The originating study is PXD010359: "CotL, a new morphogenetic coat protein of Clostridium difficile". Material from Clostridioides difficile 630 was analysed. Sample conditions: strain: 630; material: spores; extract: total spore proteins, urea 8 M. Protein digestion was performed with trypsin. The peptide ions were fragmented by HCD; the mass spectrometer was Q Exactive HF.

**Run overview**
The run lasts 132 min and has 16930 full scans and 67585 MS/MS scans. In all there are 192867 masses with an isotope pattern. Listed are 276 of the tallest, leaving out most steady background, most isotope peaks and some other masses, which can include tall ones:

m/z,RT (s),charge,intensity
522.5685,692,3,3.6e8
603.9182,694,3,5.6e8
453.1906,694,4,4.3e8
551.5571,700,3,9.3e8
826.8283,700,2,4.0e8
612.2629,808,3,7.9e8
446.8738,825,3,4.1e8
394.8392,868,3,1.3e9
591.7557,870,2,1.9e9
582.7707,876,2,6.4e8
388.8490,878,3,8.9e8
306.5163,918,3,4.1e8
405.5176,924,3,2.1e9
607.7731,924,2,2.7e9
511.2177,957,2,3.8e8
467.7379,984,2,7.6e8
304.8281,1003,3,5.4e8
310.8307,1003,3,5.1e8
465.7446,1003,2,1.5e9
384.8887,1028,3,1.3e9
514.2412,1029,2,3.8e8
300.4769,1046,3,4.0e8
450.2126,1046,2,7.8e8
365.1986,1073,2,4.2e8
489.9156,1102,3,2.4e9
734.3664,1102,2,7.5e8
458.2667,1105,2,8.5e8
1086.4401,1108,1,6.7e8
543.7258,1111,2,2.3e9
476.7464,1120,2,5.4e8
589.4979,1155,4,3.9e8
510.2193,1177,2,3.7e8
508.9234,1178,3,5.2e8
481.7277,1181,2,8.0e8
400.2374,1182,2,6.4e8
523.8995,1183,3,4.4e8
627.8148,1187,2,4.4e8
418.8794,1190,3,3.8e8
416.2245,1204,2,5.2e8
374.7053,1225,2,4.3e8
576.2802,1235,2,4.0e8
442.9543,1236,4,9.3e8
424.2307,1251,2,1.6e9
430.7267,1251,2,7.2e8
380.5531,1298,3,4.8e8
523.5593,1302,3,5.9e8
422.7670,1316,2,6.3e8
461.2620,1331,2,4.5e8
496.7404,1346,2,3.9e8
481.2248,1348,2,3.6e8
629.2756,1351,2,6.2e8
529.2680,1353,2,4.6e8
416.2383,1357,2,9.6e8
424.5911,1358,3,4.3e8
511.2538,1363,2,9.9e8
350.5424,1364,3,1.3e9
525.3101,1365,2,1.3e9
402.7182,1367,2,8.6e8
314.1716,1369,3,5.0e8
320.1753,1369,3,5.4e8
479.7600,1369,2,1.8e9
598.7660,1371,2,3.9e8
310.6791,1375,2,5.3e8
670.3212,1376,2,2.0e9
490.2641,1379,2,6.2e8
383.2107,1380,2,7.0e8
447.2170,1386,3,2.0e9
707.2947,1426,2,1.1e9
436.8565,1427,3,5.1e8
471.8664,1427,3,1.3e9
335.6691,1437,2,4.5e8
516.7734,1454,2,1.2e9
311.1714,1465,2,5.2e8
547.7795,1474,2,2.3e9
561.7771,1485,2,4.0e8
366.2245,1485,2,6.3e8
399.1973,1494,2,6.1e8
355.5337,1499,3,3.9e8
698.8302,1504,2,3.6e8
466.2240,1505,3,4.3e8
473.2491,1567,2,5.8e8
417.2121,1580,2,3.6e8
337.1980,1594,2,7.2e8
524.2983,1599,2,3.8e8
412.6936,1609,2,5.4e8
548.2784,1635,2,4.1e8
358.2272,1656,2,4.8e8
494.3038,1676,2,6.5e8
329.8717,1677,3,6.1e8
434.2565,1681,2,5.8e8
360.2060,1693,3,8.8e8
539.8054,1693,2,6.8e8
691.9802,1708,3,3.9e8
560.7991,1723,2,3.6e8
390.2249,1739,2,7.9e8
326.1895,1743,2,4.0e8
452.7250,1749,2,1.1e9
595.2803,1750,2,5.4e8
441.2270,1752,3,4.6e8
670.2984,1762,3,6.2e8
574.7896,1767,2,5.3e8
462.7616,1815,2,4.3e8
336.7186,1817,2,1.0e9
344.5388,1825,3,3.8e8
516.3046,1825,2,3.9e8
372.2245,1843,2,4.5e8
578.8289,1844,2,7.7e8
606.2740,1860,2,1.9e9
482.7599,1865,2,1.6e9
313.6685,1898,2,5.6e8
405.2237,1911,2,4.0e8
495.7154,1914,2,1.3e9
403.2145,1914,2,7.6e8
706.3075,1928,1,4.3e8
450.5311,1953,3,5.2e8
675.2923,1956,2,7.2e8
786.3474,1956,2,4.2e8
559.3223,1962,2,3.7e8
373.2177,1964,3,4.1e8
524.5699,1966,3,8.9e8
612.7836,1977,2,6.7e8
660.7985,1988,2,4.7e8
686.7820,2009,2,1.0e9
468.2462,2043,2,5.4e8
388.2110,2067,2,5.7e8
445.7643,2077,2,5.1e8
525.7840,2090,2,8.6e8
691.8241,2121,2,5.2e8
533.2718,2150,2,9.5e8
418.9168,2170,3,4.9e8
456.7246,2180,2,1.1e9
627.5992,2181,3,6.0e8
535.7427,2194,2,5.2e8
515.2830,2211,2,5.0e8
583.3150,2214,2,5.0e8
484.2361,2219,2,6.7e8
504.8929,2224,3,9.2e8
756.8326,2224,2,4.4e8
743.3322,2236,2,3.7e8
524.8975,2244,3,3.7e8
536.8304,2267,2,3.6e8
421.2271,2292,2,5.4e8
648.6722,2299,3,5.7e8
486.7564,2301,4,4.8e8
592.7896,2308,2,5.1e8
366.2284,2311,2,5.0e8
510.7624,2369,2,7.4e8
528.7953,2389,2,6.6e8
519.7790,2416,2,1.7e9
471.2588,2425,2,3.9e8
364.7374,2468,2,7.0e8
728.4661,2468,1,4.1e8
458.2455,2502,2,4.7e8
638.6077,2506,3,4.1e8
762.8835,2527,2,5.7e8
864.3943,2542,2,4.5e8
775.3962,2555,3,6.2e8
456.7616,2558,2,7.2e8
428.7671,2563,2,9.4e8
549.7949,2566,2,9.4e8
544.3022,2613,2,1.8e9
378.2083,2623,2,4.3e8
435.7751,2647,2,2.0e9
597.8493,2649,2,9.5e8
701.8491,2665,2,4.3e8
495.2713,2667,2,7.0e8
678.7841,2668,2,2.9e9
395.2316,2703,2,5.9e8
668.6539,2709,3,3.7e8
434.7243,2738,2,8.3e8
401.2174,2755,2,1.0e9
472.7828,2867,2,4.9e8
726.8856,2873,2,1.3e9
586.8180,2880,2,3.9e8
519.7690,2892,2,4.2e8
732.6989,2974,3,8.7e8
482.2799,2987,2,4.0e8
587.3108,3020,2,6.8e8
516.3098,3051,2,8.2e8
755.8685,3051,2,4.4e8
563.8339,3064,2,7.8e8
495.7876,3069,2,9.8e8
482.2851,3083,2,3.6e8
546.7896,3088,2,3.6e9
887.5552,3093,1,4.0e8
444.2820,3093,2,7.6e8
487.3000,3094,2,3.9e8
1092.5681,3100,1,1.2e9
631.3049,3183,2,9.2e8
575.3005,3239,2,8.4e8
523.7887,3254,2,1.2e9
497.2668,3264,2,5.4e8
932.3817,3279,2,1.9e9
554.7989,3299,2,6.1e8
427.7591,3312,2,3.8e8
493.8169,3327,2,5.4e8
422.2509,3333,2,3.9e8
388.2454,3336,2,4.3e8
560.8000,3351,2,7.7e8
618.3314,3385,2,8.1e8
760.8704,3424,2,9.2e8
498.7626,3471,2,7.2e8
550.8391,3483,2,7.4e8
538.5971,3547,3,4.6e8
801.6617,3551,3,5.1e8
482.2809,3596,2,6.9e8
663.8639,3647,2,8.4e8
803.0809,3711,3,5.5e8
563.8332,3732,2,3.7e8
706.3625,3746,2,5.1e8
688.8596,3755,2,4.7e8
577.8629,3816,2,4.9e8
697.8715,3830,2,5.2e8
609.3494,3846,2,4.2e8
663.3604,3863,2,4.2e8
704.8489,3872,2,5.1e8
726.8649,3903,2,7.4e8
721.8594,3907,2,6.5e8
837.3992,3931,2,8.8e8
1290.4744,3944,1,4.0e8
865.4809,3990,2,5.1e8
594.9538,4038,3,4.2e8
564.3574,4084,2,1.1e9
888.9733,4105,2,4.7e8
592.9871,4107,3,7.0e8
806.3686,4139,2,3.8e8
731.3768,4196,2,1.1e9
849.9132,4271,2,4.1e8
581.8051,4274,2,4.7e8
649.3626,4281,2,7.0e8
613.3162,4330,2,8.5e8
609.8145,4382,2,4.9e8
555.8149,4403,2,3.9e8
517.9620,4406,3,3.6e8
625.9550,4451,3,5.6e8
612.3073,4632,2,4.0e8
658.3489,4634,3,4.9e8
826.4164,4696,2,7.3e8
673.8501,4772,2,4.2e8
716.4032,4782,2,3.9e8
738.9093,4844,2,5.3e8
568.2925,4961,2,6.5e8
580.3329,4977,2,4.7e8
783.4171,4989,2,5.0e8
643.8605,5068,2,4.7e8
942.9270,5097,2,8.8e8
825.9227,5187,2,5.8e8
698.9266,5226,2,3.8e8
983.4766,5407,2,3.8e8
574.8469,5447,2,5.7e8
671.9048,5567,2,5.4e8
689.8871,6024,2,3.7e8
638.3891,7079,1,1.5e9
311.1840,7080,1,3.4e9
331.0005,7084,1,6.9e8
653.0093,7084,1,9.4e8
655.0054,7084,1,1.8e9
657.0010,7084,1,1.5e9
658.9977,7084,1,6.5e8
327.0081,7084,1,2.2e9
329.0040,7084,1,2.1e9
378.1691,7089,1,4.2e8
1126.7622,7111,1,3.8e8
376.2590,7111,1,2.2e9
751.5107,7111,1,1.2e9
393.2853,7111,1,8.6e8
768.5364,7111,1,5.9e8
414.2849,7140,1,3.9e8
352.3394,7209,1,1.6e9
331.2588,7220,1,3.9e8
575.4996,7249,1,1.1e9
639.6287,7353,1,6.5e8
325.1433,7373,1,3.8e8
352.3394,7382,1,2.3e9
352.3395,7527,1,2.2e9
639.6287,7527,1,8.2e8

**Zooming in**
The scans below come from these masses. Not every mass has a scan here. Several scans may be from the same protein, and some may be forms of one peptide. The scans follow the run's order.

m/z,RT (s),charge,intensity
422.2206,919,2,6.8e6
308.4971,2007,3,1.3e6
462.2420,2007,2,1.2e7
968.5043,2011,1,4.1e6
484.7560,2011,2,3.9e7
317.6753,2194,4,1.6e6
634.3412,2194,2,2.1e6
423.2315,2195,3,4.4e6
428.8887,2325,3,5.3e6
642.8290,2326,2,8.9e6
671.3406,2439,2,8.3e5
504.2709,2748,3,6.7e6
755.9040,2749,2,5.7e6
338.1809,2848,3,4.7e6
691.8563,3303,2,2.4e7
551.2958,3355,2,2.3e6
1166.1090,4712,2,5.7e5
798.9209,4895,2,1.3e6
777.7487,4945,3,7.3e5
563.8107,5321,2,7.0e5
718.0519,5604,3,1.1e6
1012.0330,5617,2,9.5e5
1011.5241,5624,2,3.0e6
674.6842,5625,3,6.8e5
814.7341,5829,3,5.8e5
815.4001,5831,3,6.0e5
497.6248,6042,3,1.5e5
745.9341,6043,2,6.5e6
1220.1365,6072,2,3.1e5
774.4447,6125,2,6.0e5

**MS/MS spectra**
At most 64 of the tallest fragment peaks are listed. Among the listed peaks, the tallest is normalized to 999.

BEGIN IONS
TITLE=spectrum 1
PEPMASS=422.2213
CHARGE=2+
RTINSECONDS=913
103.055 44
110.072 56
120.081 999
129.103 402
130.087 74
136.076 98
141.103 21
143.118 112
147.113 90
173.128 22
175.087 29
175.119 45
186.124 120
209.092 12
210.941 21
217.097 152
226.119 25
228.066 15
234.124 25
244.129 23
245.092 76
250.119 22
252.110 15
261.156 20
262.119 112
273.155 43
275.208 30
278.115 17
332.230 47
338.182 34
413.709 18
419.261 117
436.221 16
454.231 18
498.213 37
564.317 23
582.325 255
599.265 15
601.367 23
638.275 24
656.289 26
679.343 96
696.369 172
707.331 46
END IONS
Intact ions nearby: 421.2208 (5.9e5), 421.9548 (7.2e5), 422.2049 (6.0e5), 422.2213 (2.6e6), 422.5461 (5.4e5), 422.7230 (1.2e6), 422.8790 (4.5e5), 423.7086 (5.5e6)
Assigned peaks: [(120.081, "Imm-F"), (129.103, "y1-H2O"), (130.087, "y1-NH3"), (136.076, "Imm-Y"), (147.113, "y1"), (186.124, "int(GK)"), (234.124, "a2"), (245.092, "b2-NH3"), (250.119, "int(NY-CO)"), (262.119, "b2"), (273.155, "int(SGK)"), (275.208, "y2"), (278.115, "int(NY)"), (332.230, "y3"), (413.709, "p-NH3(2+)"), (419.261, "y4"), (436.221, "int(YSGK)"), (564.317, "y5-H2O"), (582.325, "y5"), (679.343, "y6-NH3"), (696.369, "y6")]
Potential peptides:
#1 FNYSGKK | high, 99%
From: Dehydrogenase (CD630_32510, Q17ZZ6)

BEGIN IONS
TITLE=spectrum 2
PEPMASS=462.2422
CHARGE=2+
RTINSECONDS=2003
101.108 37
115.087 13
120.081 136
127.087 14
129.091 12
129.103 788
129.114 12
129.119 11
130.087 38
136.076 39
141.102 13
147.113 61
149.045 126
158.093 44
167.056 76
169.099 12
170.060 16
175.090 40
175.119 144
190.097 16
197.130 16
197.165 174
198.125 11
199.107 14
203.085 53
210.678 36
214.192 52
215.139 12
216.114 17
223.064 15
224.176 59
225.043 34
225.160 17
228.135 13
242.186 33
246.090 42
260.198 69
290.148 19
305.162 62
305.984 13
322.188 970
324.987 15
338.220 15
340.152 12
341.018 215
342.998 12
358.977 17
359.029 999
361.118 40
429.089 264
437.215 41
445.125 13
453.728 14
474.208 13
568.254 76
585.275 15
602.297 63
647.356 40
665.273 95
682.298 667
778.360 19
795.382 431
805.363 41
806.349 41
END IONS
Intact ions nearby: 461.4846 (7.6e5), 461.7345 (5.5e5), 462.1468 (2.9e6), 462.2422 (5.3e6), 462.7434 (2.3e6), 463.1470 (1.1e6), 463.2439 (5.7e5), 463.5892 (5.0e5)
Assigned peaks: [(101.108, "a1"), (120.081, "Imm-F"), (129.114, "Imm-R"), (158.093, "y1-NH3"), (175.119, "y1"), (214.192, "a2"), (224.176, "b2-H2O"), (225.160, "b2-NH3"), (228.135, "int(IN)"), (242.186, "b2"), (246.090, "int(NM)"), (305.162, "y2-NH3"), (322.188, "y2"), (338.220, "b3-H2O"), (361.118, "int(NMD)"), (437.215, "y3"), (453.728, "p-NH3(2+)"), (568.254, "y4"), (585.275, "b5-NH3"), (602.297, "b5"), (665.273, "y5-NH3"), (682.298, "y5"), (778.360, "y6-NH3"), (795.382, "y6")]
Potential peptides:
#1 KINMDFR | high, 99%
From: Dehydrogenase (CD630_32510, Q17ZZ6)

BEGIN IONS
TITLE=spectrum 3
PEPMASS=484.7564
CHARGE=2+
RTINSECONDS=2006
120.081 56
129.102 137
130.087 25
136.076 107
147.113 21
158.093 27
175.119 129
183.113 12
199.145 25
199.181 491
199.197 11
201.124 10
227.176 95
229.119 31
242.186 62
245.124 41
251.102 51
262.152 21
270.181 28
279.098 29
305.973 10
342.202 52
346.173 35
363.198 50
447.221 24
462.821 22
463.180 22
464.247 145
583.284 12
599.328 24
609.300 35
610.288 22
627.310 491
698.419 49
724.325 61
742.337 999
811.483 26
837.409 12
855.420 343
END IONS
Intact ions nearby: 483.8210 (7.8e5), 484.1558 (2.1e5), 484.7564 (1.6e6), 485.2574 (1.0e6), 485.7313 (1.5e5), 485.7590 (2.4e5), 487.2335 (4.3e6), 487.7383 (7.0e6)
Assigned peaks: [(136.076, "Imm-Y"), (158.093, "y1-NH3"), (175.119, "y1"), (199.181, "a2"), (201.124, "int(LD-CO)"), (227.176, "b2"), (229.119, "int(LD)"), (245.124, "y2-NH3"), (251.102, "int(DY-CO)"), (262.152, "y2"), (279.098, "int(DY)"), (342.202, "b3"), (346.173, "y3-NH3"), (363.198, "y3"), (447.221, "y4-NH3"), (464.247, "y4"), (609.300, "y5-H2O"), (610.288, "y5-NH3"), (627.310, "y5"), (724.325, "y6-H2O"), (742.337, "y6"), (837.409, "y7-H2O"), (855.420, "y7")]
Potential peptides:
#1 ILDYTTSR | high, 99%
From: Dehydrogenase (CD630_32510, Q17ZZ6)

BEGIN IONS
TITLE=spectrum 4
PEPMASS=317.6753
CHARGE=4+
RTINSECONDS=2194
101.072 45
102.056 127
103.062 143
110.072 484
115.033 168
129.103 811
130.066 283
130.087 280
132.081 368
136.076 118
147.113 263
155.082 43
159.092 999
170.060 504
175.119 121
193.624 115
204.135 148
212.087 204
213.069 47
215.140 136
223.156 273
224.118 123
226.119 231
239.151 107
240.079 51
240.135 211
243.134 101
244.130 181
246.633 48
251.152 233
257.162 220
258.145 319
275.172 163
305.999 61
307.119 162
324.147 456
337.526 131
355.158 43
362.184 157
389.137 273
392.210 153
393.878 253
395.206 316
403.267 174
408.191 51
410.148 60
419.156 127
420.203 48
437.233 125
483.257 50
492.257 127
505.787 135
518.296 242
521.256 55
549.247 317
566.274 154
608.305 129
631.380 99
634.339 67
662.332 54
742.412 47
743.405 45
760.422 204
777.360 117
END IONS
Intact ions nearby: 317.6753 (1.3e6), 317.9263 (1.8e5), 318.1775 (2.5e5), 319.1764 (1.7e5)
Assigned peaks: [(101.072, "Imm-Q"), (102.056, "Imm-E"), (110.072, "Imm-H"), (129.103, "y1-H2O"), (130.087, "y1-NH3"), (147.113, "y1"), (159.092, "Imm-W"), (193.624, "y3-NH3(2+)"), (257.162, "y2-H2O"), (258.145, "y2-NH3"), (275.172, "y2"), (337.526, "y8(3+)"), (403.267, "y3"), (437.233, "int(WHI)"), (505.787, "y8(2+)"), (518.296, "y4"), (566.274, "int(WHIE)"), (631.380, "y5"), (742.412, "y6-H2O"), (760.422, "y6")]
Potential peptides:
#1 AWHIELDKQK | high, 99%
From: Dehydrogenase (CD630_32510, Q17ZZ6)

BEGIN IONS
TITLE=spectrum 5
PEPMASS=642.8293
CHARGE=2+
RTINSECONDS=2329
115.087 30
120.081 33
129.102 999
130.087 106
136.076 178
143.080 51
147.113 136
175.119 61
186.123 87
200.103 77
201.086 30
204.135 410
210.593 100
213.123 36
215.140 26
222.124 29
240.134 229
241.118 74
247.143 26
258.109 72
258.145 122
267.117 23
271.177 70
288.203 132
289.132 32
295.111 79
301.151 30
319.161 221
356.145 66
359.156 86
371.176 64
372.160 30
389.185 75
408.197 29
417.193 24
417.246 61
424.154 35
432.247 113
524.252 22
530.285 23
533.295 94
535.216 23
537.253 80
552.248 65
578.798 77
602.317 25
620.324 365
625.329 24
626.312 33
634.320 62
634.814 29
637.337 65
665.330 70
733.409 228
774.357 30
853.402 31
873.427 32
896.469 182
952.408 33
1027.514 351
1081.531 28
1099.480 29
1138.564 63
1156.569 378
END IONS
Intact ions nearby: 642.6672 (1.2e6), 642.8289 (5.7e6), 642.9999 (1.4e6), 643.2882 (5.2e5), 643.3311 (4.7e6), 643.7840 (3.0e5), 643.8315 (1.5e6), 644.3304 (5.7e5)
Assigned peaks: [(129.102, "y1-H2O"), (130.087, "y1-NH3"), (136.076, "Imm-Y"), (147.113, "y1"), (186.123, "y2-H2O"), (204.135, "y2"), (215.140, "int(TL)"), (240.134, "b2-H2O"), (241.118, "b2-NH3"), (258.145, "b2"), (267.117, "int(MY-CO)"), (295.111, "int(MY)"), (301.151, "y3-H2O"), (319.161, "y3"), (371.176, "b3-H2O"), (372.160, "b3-NH3"), (389.185, "b3"), (408.197, "int(MYI)"), (424.154, "int(EMY)"), (432.247, "y4"), (524.252, "a4"), (533.295, "y5"), (535.216, "b4-NH3"), (552.248, "b4"), (602.317, "y6-H2O"), (620.324, "y6"), (634.320, "p-NH3(2+)"), (637.337, "a5"), (665.330, "b5"), (733.409, "y7"), (853.402, "b7"), (896.469, "y8"), (1027.514, "y9"), (1081.531, "b9"), (1156.569, "y10")]
Potential peptides:
#1 KEMYISTLDGK | high, 99%
From: Dehydrogenase (CD630_32510, Q17ZZ6)

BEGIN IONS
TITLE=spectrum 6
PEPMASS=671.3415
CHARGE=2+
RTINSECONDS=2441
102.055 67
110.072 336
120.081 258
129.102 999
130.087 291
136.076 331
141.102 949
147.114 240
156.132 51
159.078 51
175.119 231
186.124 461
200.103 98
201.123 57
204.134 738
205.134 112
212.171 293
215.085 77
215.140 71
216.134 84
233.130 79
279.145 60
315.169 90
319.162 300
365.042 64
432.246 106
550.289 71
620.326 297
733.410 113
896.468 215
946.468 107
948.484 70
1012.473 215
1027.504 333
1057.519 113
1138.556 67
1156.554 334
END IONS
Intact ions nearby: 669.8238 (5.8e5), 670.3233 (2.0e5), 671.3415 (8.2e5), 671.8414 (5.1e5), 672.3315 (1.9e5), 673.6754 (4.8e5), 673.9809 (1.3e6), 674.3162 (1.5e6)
Relative to scan 5, the neutral mass is about 57.02 Da heavier. The peaks in common include that scan's y2, y3, y4, y6, y7, y8, y9 and y10. Shifted by that mass: that scan's b2 to 315.169, b9 to 1138.556.
Assigned peaks: [(102.055, "Imm-E"), (129.102, "y1-H2O"), (130.087, "y1-NH3"), (136.076, "Imm-Y"), (147.114, "y1"), (186.124, "b1"), (201.123, "int(IS)"), (204.134, "y2"), (215.140, "int(TL)"), (315.169, "b2"), (319.162, "y3"), (432.246, "y4"), (620.326, "y6"), (733.410, "y7"), (896.468, "y8"), (1027.504, "y9"), (1138.556, "b9"), (1156.554, "y10")]
Potential peptides:
#1 (+57.02)-KEMYISTLDGK | low, 60%
#2 K(+57.02)EMYISTLDGK | very low, 25%
From: Dehydrogenase (CD630_32510, Q17ZZ6)

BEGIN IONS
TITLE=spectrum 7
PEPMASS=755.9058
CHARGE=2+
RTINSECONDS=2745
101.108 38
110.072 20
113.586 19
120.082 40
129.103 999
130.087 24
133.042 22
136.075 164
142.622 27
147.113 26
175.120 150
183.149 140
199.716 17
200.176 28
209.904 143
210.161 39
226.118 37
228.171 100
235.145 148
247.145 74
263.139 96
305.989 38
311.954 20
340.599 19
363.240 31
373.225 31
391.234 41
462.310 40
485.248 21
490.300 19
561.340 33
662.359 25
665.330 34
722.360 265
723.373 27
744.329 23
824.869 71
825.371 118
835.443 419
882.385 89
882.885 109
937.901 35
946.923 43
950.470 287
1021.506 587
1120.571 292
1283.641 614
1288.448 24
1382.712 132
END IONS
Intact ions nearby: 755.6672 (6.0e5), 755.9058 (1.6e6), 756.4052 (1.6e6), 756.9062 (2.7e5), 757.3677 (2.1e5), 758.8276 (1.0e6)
Assigned peaks: [(101.108, "a1"), (136.075, "Imm-Y"), (175.120, "y1"), (200.176, "a2"), (210.161, "b2-H2O"), (228.171, "b2"), (235.145, "int(VY-CO)"), (263.139, "int(VY)"), (363.240, "a3"), (373.225, "b3-H2O"), (391.234, "b3"), (462.310, "a4"), (485.248, "y4-NH3"), (490.300, "b4"), (561.340, "b5"), (722.360, "y6"), (835.443, "y7"), (950.470, "y8"), (1021.506, "y9"), (1120.571, "y10"), (1283.641, "y11"), (1382.712, "y12")]
Potential peptides:
#1 KVYVADLGYNNVR | high, 99%
From: Dehydrogenase (CD630_32510, Q17ZZ6)

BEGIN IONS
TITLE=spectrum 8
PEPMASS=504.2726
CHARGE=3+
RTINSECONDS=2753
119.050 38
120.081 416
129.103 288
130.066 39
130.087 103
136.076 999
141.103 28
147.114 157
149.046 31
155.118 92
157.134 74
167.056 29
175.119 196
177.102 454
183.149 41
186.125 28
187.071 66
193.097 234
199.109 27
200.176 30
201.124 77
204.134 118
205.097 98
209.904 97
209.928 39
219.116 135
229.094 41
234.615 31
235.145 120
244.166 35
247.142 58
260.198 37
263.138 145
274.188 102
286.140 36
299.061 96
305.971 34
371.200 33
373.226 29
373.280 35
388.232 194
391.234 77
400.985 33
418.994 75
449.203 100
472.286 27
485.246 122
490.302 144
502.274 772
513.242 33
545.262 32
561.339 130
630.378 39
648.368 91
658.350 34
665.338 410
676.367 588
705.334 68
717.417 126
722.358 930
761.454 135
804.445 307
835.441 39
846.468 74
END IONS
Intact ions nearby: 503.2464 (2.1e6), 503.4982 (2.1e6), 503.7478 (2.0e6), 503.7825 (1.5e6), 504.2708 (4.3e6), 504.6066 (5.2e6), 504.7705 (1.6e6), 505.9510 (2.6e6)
The same neutral mass as scan 7, at another charge and at about the same time. The peaks in common include scan 7's b3, b4, b5, y1, y6 and y7.
Assigned peaks: [(136.076, "Imm-Y"), (175.119, "y1"), (187.071, "int(AD)"), (200.176, "a2"), (229.094, "int(NN)"), (235.145, "int(VY-CO)"), (263.138, "int(VY)"), (274.188, "y2"), (286.140, "int(VAD)"), (371.200, "y3-NH3"), (373.226, "b3-H2O"), (388.232, "y3"), (391.234, "b3"), (449.203, "int(YVAD)"), (485.246, "y4-NH3"), (490.302, "b4"), (502.274, "y4"), (561.339, "b5"), (648.368, "a6"), (658.350, "b6-H2O"), (665.338, "y5"), (676.367, "b6"), (705.334, "y6-NH3"), (722.358, "y6"), (835.441, "y7"), (846.468, "b8")]
Potential peptides:
#1 KVYVADLGYNNVR | high, 99%
From: Dehydrogenase (CD630_32510, Q17ZZ6)
Likely co-fragmented peptide: GFSSEQLIK (2+), giving y1 147.114, b2 205.097, y2 260.198, y3 373.280, y5 630.378, y6 717.417, y7 804.445

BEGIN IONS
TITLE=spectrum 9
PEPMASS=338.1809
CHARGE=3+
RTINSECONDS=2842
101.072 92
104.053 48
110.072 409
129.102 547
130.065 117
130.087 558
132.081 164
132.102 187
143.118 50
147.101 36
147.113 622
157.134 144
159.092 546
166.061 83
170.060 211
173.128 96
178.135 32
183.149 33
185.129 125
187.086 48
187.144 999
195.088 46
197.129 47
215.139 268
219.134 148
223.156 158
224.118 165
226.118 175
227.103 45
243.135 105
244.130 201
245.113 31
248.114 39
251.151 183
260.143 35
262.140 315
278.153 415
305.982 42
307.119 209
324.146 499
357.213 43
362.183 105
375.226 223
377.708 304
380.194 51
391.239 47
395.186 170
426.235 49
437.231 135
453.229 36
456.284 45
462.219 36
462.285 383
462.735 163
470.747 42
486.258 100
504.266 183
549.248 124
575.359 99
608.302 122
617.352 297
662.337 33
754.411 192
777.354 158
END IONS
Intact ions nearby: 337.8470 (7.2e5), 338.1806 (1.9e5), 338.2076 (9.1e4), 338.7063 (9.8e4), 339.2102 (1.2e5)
Assigned peaks: [(110.072, "Imm-H"), (129.102, "y1-H2O"), (130.087, "y1-NH3"), (147.113, "y1"), (159.092, "Imm-W"), (244.130, "y2-H2O"), (245.113, "y2-NH3"), (262.140, "y2"), (357.213, "y3-H2O"), (362.183, "int(HIE-H2O)"), (375.226, "y3"), (377.708, "y6(2+)"), (380.194, "int(HIE)"), (395.186, "b3"), (437.231, "int(WHI)"), (470.747, "y7(2+)"), (486.258, "y4-H2O"), (504.266, "y4"), (617.352, "y5"), (754.411, "y6")]
Potential peptides:
#1 AWHIELDK selected as M+1 | high, 99%
From: Dehydrogenase (CD630_32510, Q17ZZ6)

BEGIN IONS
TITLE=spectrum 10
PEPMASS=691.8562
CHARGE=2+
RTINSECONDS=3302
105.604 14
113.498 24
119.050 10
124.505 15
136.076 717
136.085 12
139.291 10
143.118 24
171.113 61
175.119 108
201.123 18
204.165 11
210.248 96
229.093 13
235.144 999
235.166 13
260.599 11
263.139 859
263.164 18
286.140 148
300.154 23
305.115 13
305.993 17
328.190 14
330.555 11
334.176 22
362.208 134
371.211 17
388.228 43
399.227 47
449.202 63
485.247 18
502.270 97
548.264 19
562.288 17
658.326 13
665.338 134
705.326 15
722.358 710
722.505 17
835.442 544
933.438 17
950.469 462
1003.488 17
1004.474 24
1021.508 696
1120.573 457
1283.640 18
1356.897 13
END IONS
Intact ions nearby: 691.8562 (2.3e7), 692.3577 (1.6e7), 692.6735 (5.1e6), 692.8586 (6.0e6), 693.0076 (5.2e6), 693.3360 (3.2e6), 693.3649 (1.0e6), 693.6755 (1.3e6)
Relative to scan 8, this peptide measures about 128.10 Da lighter. Recurring here: scan 8's y1, y3, y4, y5, y6 and y7. Moved by the same mass: that scan's b3 to 263.139 (b2 here), b4 to 362.208 (b3 here).
Assigned peaks: [(136.076, "Imm-Y"), (143.118, "int(VA-CO)"), (171.113, "int(VA)"), (175.119, "y1"), (229.093, "int(NN)"), (235.144, "a2"), (263.139, "b2"), (286.140, "int(VAD)"), (300.154, "int(ADL)"), (334.176, "int(YVA)"), (362.208, "b3"), (388.228, "y3"), (399.227, "int(VADL)"), (449.202, "int(YVAD)"), (485.247, "y4-NH3"), (502.270, "y4"), (665.338, "y5"), (705.326, "y6-NH3"), (722.358, "y6"), (835.442, "y7"), (933.438, "y8-NH3"), (950.469, "y8"), (1003.488, "y9-H2O"), (1004.474, "y9-NH3"), (1021.508, "y9"), (1120.573, "y10"), (1283.640, "y11")]
Potential peptides:
#1 VYVADLGYNNVR | high, 99%
From: Dehydrogenase (CD630_32510, Q17ZZ6)

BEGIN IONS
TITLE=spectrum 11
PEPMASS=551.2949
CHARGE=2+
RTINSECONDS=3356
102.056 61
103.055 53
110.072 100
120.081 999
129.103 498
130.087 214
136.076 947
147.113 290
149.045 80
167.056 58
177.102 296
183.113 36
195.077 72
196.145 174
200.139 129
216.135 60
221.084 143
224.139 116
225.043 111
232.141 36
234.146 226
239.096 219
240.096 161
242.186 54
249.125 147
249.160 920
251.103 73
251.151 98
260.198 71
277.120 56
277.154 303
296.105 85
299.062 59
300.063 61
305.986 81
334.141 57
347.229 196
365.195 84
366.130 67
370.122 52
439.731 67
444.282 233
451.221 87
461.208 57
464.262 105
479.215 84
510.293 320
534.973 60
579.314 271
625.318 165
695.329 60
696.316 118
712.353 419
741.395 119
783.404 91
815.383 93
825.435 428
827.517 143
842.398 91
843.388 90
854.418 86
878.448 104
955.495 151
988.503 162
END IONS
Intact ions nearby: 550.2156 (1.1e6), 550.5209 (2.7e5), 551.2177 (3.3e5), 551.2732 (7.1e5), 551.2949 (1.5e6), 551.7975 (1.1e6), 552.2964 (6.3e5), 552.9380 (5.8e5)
Assigned peaks: [(129.103, "y1-H2O"), (130.087, "y1-NH3"), (136.076, "Imm-Y"), (147.113, "y1"), (216.135, "y2-H2O"), (234.146, "y2"), (249.160, "a2"), (277.154, "b2"), (347.229, "y3"), (366.130, "int(SN(+0.98)Y)"), (479.215, "int(YISN(+0.98))"), (510.293, "y4"), (625.318, "y5"), (695.329, "y6-NH3"), (712.353, "y6"), (825.435, "y7"), (988.503, "y8")]
Potential peptides:
#1 IYISN(+0.98)YLSK | high, 99%
From: Dehydrogenase (CD630_32510, Q17ZZ6)

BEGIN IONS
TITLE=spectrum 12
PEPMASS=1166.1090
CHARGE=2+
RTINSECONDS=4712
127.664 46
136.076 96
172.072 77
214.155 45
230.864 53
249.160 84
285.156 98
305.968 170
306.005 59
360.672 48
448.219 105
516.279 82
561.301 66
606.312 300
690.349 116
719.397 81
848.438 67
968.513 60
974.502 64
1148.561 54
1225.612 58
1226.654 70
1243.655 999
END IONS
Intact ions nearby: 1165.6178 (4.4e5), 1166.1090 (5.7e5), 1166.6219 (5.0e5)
Assigned peaks: [(136.076, "Imm-Y"), (172.072, "int(GN)"), (249.160, "a2"), (285.156, "int(IGN)"), (448.219, "b4"), (561.301, "b5"), (606.312, "y5"), (690.349, "b6"), (719.397, "y6"), (848.438, "y7"), (1243.655, "y11")]
Potential peptides:
#1 YIGNIEIN(+0.98)GIPQGLEISKDEK | medium, 80%
#2 YIGNIEINGIPQGLEISKDEK selected as M+1 | very low, 10%
From: Dehydrogenase (CD630_32510, Q17ZZ6)

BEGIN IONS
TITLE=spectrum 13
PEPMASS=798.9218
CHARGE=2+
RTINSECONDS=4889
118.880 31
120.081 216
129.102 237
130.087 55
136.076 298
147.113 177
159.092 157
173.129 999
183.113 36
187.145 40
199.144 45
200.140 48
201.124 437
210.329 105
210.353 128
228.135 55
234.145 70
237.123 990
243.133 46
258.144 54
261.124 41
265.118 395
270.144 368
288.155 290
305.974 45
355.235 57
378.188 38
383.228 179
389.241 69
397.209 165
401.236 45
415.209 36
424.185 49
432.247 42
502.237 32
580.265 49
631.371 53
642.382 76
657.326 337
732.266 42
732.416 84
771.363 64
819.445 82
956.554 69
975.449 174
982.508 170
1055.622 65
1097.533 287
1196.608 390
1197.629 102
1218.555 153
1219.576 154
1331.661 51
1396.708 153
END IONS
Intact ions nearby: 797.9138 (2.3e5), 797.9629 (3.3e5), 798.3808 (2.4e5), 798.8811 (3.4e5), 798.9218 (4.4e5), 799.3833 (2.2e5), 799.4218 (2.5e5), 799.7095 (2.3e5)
Assigned peaks: [(129.102, "y1-H2O"), (130.087, "y1-NH3"), (136.076, "Imm-Y"), (147.113, "y1"), (173.129, "a2"), (183.113, "b2-H2O"), (201.124, "b2"), (243.133, "int(LE)"), (258.144, "y2-H2O"), (270.144, "b3-H2O"), (288.155, "b3"), (383.228, "b4-H2O"), (389.241, "y3"), (401.236, "b4"), (631.371, "y5"), (732.416, "y6"), (819.445, "y7"), (982.508, "y8"), (1097.533, "y9"), (1196.608, "y10"), (1396.708, "y12")]
Potential peptides:
#1 SISIVDYSTLELEK | high, 99%
From: Dehydrogenase (CD630_32510, Q17ZZ6)

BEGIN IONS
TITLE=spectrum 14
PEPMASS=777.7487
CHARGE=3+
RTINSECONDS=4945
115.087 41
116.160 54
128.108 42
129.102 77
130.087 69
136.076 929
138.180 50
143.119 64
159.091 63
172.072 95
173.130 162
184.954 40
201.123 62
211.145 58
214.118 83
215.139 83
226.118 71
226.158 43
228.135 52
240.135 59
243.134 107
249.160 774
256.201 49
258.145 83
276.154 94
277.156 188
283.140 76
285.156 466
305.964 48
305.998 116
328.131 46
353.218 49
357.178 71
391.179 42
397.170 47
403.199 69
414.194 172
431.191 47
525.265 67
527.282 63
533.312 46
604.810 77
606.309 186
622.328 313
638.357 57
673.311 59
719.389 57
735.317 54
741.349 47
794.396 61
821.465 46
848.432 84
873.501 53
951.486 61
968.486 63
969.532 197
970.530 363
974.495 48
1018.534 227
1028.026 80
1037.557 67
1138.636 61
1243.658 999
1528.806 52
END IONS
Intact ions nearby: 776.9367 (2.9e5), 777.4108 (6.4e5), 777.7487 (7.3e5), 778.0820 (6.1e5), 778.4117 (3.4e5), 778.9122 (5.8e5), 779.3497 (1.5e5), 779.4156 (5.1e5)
Assigned peaks: [(129.102, "y1-H2O"), (130.087, "y1-NH3"), (136.076, "Imm-Y"), (172.072, "int(GN)"), (173.130, "int(IS-CO)"), (201.123, "int(IS)"), (211.145, "int(IP)"), (215.139, "int(IE-CO)"), (226.118, "int(PQ)"), (228.135, "int(NI)"), (243.134, "int(IE)"), (249.160, "a2"), (258.145, "y2-H2O"), (276.154, "y2"), (277.156, "b2"), (283.140, "int(PQG)"), (285.156, "int(IGN)"), (357.178, "int(NIE)"), (391.179, "y3"), (414.194, "int(GNIE)"), (431.191, "b4-NH3"), (525.265, "int(PQGLE)"), (606.309, "y5"), (622.328, "y11(2+)"), (673.311, "b6-NH3"), (719.389, "y6"), (848.432, "y7"), (970.530, "b18(2+)"), (974.495, "b9"), (1018.534, "y9"), (1028.026, "b19(2+)"), (1243.658, "y11")]
Potential peptides:
#1 YIGNIEINGIPQGLEISKDEK selected as M+1 | medium, 80%
#2 YIGNIEIN(+0.98)GIPQGLEISKDEK | very low, 10%
From: Dehydrogenase (CD630_32510, Q17ZZ6)

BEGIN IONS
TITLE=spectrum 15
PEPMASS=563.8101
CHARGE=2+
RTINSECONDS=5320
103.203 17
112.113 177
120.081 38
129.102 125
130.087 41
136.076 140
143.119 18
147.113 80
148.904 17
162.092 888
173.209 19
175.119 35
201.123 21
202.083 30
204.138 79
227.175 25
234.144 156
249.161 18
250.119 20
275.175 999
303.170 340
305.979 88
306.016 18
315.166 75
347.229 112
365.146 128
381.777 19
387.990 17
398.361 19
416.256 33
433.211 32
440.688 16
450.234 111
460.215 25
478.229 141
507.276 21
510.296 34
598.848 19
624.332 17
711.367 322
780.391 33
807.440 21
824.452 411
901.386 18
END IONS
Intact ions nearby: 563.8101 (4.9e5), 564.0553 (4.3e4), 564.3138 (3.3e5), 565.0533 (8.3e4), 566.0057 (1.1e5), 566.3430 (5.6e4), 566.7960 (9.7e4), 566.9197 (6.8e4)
Relative to scan 11, this peptide measures about 25.03 Da heavier. The peaks in common include that scan's y1, y2, y3 and y4.
Assigned peaks: [(112.113, "a1"), (129.102, "y1-H2O"), (130.087, "y1-NH3"), (136.076, "Imm-Y"), (147.113, "y1"), (201.123, "int(IS)"), (202.083, "int(SN)"), (234.144, "y2"), (275.175, "a2"), (303.170, "b2"), (315.166, "int(ISN)"), (347.229, "y3"), (365.146, "int(SNY)"), (416.256, "b3"), (478.229, "int(YISN)"), (510.296, "y4"), (624.332, "y5"), (711.367, "y6"), (780.391, "b6"), (824.452, "y7")]
Potential peptides:
#1 (+26.02)-IYISNYLSK | medium, 80%
#2 none of these | very low, 20%
From: Dehydrogenase (CD630_32510, Q17ZZ6), if the peptide is right

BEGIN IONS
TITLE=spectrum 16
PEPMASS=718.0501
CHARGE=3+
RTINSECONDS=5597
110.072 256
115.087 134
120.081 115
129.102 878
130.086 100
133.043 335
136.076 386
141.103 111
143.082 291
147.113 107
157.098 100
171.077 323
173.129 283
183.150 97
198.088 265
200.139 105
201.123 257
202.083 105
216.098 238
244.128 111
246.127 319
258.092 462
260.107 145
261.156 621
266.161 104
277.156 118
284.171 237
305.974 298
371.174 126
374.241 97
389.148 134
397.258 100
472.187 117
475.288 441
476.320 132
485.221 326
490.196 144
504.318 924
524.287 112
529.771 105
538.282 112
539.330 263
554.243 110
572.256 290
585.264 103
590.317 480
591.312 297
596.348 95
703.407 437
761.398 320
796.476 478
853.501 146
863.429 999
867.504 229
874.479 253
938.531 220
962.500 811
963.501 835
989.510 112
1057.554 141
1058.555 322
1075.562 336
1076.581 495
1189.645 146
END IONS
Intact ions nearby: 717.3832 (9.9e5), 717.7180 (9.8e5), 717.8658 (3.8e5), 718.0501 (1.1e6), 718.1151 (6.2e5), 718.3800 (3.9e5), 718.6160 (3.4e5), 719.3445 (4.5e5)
Assigned peaks: [(129.102, "y1-H2O"), (130.086, "y1-NH3"), (133.043, "Imm-C(cam)"), (136.076, "Imm-Y"), (147.113, "y1"), (173.129, "int(SI-CO)"), (201.123, "int(SI)"), (202.083, "int(NS)"), (244.128, "y2-NH3"), (258.092, "int(PC(+57.02))"), (260.107, "int(VC(+57.02))"), (261.156, "y2"), (277.156, "int(LY)"), (371.174, "int(PC(+57.02)I)"), (374.241, "y3"), (389.148, "int(C(+57.02)ID)"), (475.288, "y4"), (476.320, "a4"), (485.221, "int(PC(+57.02)IN)"), (490.196, "int(C(+57.02)IDT)"), (504.318, "b4"), (529.771, "b9-NH3(2+)"), (538.282, "b9(2+)"), (590.317, "y5"), (703.407, "y6"), (761.398, "b6"), (863.429, "y7"), (874.479, "b7"), (962.500, "y8"), (963.501, "y8+i"), (1057.554, "b9-H2O"), (1058.555, "b9-H2O+i"), (1075.562, "b9")]
Potential peptides:
#1 KLYVPC(+57.02)INSIVC(+57.02)IDTINK selected as M+2 | high, 98%
From: Dehydrogenase (CD630_32510, Q17ZZ6)

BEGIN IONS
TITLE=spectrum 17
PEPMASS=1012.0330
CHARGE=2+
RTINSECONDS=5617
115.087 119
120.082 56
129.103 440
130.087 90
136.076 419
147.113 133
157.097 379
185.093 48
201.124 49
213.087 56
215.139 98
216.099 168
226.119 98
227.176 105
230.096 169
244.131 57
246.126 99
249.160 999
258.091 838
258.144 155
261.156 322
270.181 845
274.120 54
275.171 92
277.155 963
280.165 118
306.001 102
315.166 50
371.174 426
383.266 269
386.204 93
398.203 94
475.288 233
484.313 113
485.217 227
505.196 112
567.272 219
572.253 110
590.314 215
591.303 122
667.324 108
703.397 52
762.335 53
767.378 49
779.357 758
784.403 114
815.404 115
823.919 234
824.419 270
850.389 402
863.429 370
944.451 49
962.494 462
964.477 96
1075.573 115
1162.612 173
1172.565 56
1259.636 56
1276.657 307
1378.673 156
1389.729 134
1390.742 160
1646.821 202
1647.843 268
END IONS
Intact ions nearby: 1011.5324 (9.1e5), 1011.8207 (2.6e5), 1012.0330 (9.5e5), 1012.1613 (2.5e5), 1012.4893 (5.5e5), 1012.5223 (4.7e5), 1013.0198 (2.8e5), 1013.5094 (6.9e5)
Assigned peaks: [(129.103, "y1-H2O"), (130.087, "y1-NH3"), (136.076, "Imm-Y"), (147.113, "y1"), (201.124, "int(SI)"), (215.139, "int(TI)"), (230.096, "int(PC(+57.02)-CO)"), (244.131, "y2-NH3"), (246.126, "int(C(+57.02)I-CO)"), (249.160, "a2"), (258.091, "int(PC(+57.02))"), (261.156, "y2"), (274.120, "int(C(+57.02)I)"), (277.155, "b2"), (315.166, "int(INS)"), (371.174, "int(PC(+57.02)I)"), (475.288, "y4"), (485.217, "int(PC(+57.02)IN)"), (572.253, "int(PC(+57.02)INS)"), (590.314, "y5"), (703.397, "y6"), (815.404, "y14-NH3(2+)"), (823.919, "y14(2+)"), (824.419, "y14(2+)+i"), (863.429, "y7"), (962.494, "y8"), (1075.573, "y9"), (1162.612, "y10"), (1259.636, "y11-NH3"), (1276.657, "y11"), (1389.729, "y12"), (1390.742, "y12+i"), (1646.821, "y14")]
Potential peptides:
#1 LYVPC(+57.02)INSIVC(+57.02)IDTINK selected as M+1 | fairly high, 90%
From: Dehydrogenase (CD630_32510, Q17ZZ6)

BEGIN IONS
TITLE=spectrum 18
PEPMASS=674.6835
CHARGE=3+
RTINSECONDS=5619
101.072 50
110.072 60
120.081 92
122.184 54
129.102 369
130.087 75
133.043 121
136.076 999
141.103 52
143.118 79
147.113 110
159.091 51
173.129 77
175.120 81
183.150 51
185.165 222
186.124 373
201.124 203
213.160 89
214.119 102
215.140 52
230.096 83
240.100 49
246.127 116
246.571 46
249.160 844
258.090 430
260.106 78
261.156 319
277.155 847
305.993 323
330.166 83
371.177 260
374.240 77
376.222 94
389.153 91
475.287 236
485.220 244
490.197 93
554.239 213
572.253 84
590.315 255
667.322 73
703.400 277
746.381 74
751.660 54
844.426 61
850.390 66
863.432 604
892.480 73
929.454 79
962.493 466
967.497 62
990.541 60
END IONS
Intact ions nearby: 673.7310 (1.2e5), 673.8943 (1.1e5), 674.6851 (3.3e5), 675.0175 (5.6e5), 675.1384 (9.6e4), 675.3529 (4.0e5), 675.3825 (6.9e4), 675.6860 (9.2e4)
Assigned peaks: [(129.102, "y1-H2O"), (130.087, "y1-NH3"), (133.043, "Imm-C(cam)"), (136.076, "Imm-Y"), (147.113, "y1"), (173.129, "int(SI-CO)"), (185.165, "int(IV-CO)"), (201.124, "int(SI)"), (213.160, "int(IV)"), (215.140, "int(TI)"), (230.096, "int(PC(+57.02)-CO)"), (249.160, "a2"), (258.090, "int(PC(+57.02))"), (260.106, "int(VC(+57.02))"), (261.156, "y2"), (277.155, "b2"), (330.166, "int(IDT)"), (371.177, "int(PC(+57.02)I)"), (374.240, "y3"), (376.222, "b3"), (475.287, "y4"), (485.220, "int(PC(+57.02)IN)"), (490.197, "int(C(+57.02)IDT)"), (572.253, "int(PC(+57.02)INS)"), (590.315, "y5"), (703.400, "y6"), (746.381, "b6"), (863.432, "y7"), (929.454, "b8-H2O"), (962.493, "y8")]
Potential peptides:
#1 LYVPC(+57.02)INSIVC(+57.02)IDTINK | high, 99%
From: Dehydrogenase (CD630_32510, Q17ZZ6)

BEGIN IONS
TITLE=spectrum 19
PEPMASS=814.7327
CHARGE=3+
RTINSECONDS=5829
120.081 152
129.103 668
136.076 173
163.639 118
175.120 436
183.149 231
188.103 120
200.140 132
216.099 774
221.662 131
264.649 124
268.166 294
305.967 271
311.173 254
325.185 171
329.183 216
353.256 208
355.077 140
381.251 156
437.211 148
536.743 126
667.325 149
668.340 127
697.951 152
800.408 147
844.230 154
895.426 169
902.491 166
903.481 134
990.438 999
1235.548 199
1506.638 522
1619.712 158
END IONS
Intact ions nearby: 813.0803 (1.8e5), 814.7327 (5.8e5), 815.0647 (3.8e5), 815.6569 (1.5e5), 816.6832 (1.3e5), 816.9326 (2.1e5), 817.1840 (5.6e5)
Assigned peaks: [(120.081, "Imm-F"), (175.120, "y1"), (188.103, "a2"), (216.099, "b2"), (268.166, "int(PIG)"), (311.173, "b3-H2O"), (325.185, "int(LNP)"), (329.183, "b3"), (381.251, "int(PIGI)"), (437.211, "y3"), (895.426, "y16(2+)"), (990.438, "y8"), (1235.548, "y10"), (1506.638, "y13"), (1619.712, "y14")]
Potential peptides:
#1 NTLNPIGIIGVDNMPHGFDFDR | fairly high, 90%
From: Dehydrogenase (CD630_32510, Q17ZZ6)

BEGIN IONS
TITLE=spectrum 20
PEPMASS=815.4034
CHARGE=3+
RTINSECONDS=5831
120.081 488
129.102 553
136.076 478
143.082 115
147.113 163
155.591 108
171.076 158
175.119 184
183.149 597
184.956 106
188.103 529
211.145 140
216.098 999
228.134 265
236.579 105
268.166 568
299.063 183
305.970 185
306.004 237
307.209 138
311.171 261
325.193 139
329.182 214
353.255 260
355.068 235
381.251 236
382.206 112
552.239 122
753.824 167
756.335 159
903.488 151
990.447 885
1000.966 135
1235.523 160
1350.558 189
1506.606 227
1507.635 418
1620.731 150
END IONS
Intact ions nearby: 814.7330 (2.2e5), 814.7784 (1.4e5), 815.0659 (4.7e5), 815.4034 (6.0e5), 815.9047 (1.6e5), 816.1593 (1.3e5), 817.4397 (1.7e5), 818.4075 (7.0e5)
Assigned peaks: [(120.081, "Imm-F"), (175.119, "y1"), (183.149, "int(PI-CO)"), (188.103, "a2"), (211.145, "int(PI)"), (216.098, "b2"), (228.134, "int(LN)"), (268.166, "int(PIG)"), (311.171, "b3-H2O"), (329.182, "b3"), (381.251, "int(PIGI)"), (382.206, "int(NPIG)"), (552.239, "y4"), (753.824, "y13(2+)"), (756.335, "y6"), (990.447, "y8"), (1235.523, "y10"), (1350.558, "y11")]
Potential peptides:
#1 NTLNPIGIIGVDNMPHGFDFDR selected as M+2 | fairly high, 90%
From: Dehydrogenase (CD630_32510, Q17ZZ6)

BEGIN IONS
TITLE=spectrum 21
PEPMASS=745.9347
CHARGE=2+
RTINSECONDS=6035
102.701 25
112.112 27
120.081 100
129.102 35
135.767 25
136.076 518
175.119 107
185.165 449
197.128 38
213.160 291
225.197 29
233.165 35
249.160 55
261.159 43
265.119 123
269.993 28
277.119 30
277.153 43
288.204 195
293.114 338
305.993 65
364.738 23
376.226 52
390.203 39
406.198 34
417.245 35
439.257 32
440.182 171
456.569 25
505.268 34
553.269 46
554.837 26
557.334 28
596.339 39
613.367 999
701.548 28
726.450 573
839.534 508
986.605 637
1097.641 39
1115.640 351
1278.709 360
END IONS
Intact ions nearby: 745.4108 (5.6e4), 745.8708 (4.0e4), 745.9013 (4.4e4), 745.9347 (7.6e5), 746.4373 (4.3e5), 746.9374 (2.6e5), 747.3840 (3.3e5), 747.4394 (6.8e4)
Assigned peaks: [(120.081, "Imm-F"), (136.076, "Imm-Y"), (175.119, "y1"), (185.165, "a2"), (197.128, "int(PV)"), (213.160, "b2"), (233.165, "int(FL-CO)"), (249.160, "int(LY-CO)"), (261.159, "int(FL)"), (265.119, "int(YE-CO)"), (277.119, "int(EF)"), (277.153, "int(LY)"), (288.204, "y2"), (293.114, "int(YE)"), (376.226, "b3"), (390.203, "int(EFL)"), (406.198, "int(LYE)"), (417.245, "y3"), (439.257, "int(LPVE)"), (440.182, "int(YEF)"), (505.268, "b4"), (553.269, "int(LYEF)"), (596.339, "y5-NH3"), (613.367, "y5"), (726.450, "y6"), (839.534, "y7"), (986.605, "y8"), (1097.641, "y9-H2O"), (1115.640, "y9"), (1278.709, "y10")]
Potential peptides:
#1 VLYEFLLPVEIR | high, 99%
From: Dehydrogenase (CD630_32510, Q17ZZ6)

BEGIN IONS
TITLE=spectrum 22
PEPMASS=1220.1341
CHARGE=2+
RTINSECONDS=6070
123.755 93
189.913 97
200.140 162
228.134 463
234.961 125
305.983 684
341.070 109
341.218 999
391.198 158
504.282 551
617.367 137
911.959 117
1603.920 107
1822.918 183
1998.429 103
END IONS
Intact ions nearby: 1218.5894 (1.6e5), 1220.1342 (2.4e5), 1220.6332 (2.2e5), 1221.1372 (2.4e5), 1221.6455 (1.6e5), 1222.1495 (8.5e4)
Assigned peaks: [(200.140, "a2"), (228.134, "b2"), (341.218, "b3"), (504.282, "b4"), (617.367, "b5"), (911.959, "y17(2+)"), (1822.918, "y17")]
Potential peptides:
#1 NLIYIPSSSN(+0.98)GILYVLDLSNDK | low, 50%
#2 NLIYIPSSSNGILYVLDLSN(+0.98)DK | very low, 10%
#3 none of these | low, 40%
From: Dehydrogenase (CD630_32510, Q17ZZ6), if the peptide is right

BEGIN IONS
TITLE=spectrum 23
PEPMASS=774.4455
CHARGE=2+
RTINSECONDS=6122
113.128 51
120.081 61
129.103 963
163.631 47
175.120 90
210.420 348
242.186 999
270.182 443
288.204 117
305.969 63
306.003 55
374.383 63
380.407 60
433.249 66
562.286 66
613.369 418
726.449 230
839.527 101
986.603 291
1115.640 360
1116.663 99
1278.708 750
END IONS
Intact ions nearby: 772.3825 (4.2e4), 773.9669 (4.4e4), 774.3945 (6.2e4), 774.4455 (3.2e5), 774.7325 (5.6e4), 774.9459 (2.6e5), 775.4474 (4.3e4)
Relative to scan 21, the neutral mass is about 57.02 Da heavier. The peaks in common include scan 21's y1, y2, y5, y6, y7, y8, y9 and y10. Shifted by that mass: scan 21's b2 to 270.182, b3 to 433.249, b4 to 562.286.
Assigned peaks: [(120.081, "Imm-F"), (129.103, "a1"), (175.120, "y1"), (242.186, "a2"), (270.182, "b2"), (288.204, "y2"), (433.249, "b3"), (562.286, "b4"), (613.369, "y5"), (726.449, "y6"), (839.527, "y7"), (986.603, "y8"), (1115.640, "y9"), (1278.708, "y10")]
Potential peptides:
#1 (+57.02)-VLYEFLLPVEIR | medium, 65%
#2 none of these | very low, 35%
From: Dehydrogenase (CD630_32510, Q17ZZ6), if the peptide is right

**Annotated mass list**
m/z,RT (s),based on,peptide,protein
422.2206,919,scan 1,FNYSGKK,Dehydrogenase (Q17ZZ6)
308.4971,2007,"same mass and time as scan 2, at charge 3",KINMDFR,Dehydrogenase (Q17ZZ6)
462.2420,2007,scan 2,KINMDFR,Dehydrogenase (Q17ZZ6)
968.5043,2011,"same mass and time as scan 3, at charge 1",ILDYTTSR,Dehydrogenase (Q17ZZ6)
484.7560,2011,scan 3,ILDYTTSR,Dehydrogenase (Q17ZZ6)
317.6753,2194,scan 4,AWHIELDKQK,Dehydrogenase (Q17ZZ6)
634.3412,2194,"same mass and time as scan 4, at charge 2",AWHIELDKQK,Dehydrogenase (Q17ZZ6)
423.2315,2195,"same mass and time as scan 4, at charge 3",AWHIELDKQK,Dehydrogenase (Q17ZZ6)
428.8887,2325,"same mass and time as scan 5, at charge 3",KEMYISTLDGK,Dehydrogenase (Q17ZZ6)
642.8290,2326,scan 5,KEMYISTLDGK,Dehydrogenase (Q17ZZ6)
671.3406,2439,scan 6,(+57.02)-KEMYISTLDGK (site uncertain),Dehydrogenase (Q17ZZ6)
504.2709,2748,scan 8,KVYVADLGYNNVR,Dehydrogenase (Q17ZZ6)
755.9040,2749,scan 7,KVYVADLGYNNVR,Dehydrogenase (Q17ZZ6)
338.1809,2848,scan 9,AWHIELDK selected as M+1,Dehydrogenase (Q17ZZ6)
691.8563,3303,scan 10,VYVADLGYNNVR,Dehydrogenase (Q17ZZ6)
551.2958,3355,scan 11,IYISN(+0.98)YLSK,Dehydrogenase (Q17ZZ6)
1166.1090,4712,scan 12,YIGNIEIN(+0.98)GIPQGLEISKDEK (uncertain),Dehydrogenase (Q17ZZ6)
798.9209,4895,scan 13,SISIVDYSTLELEK,Dehydrogenase (Q17ZZ6)
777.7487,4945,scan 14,YIGNIEINGIPQGLEISKDEK selected as M+1 (uncertain),Dehydrogenase (Q17ZZ6)
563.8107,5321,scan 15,(+26.02)-IYISNYLSK (uncertain),"Dehydrogenase (Q17ZZ6), if the peptide is right"
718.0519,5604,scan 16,KLYVPC(+57.02)INSIVC(+57.02)IDTINK selected as M+2,Dehydrogenase (Q17ZZ6)
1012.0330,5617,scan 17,LYVPC(+57.02)INSIVC(+57.02)IDTINK selected as M+1,Dehydrogenase (Q17ZZ6)
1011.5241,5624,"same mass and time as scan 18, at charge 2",LYVPC(+57.02)INSIVC(+57.02)IDTINK,Dehydrogenase (Q17ZZ6)
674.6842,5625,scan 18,LYVPC(+57.02)INSIVC(+57.02)IDTINK,Dehydrogenase (Q17ZZ6)
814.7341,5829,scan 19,NTLNPIGIIGVDNMPHGFDFDR,Dehydrogenase (Q17ZZ6)
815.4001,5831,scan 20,NTLNPIGIIGVDNMPHGFDFDR selected as M+2,Dehydrogenase (Q17ZZ6)
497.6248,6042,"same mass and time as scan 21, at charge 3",VLYEFLLPVEIR,Dehydrogenase (Q17ZZ6)
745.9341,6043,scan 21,VLYEFLLPVEIR,Dehydrogenase (Q17ZZ6)
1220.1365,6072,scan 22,NLIYIPSSSN(+0.98)GILYVLDLSNDK (uncertain),"Dehydrogenase (Q17ZZ6), if the peptide is right"
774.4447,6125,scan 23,(+57.02)-VLYEFLLPVEIR (uncertain),"Dehydrogenase (Q17ZZ6), if the peptide is right"

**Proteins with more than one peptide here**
- Scans 1, 2, 3, 4, 5, 6, 7, 8, 9, 10, 11, 12, 13, 14, 16, 17, 18, 19, 20 and 21: 15 peptides of Dehydrogenase (CD630_32510, Q17ZZ6). These scans cover residues 3-25, 103-124, 128-145, 150-177 and 191-250 of its 288 residues. Scans 15, 22 and 23 may belong here too.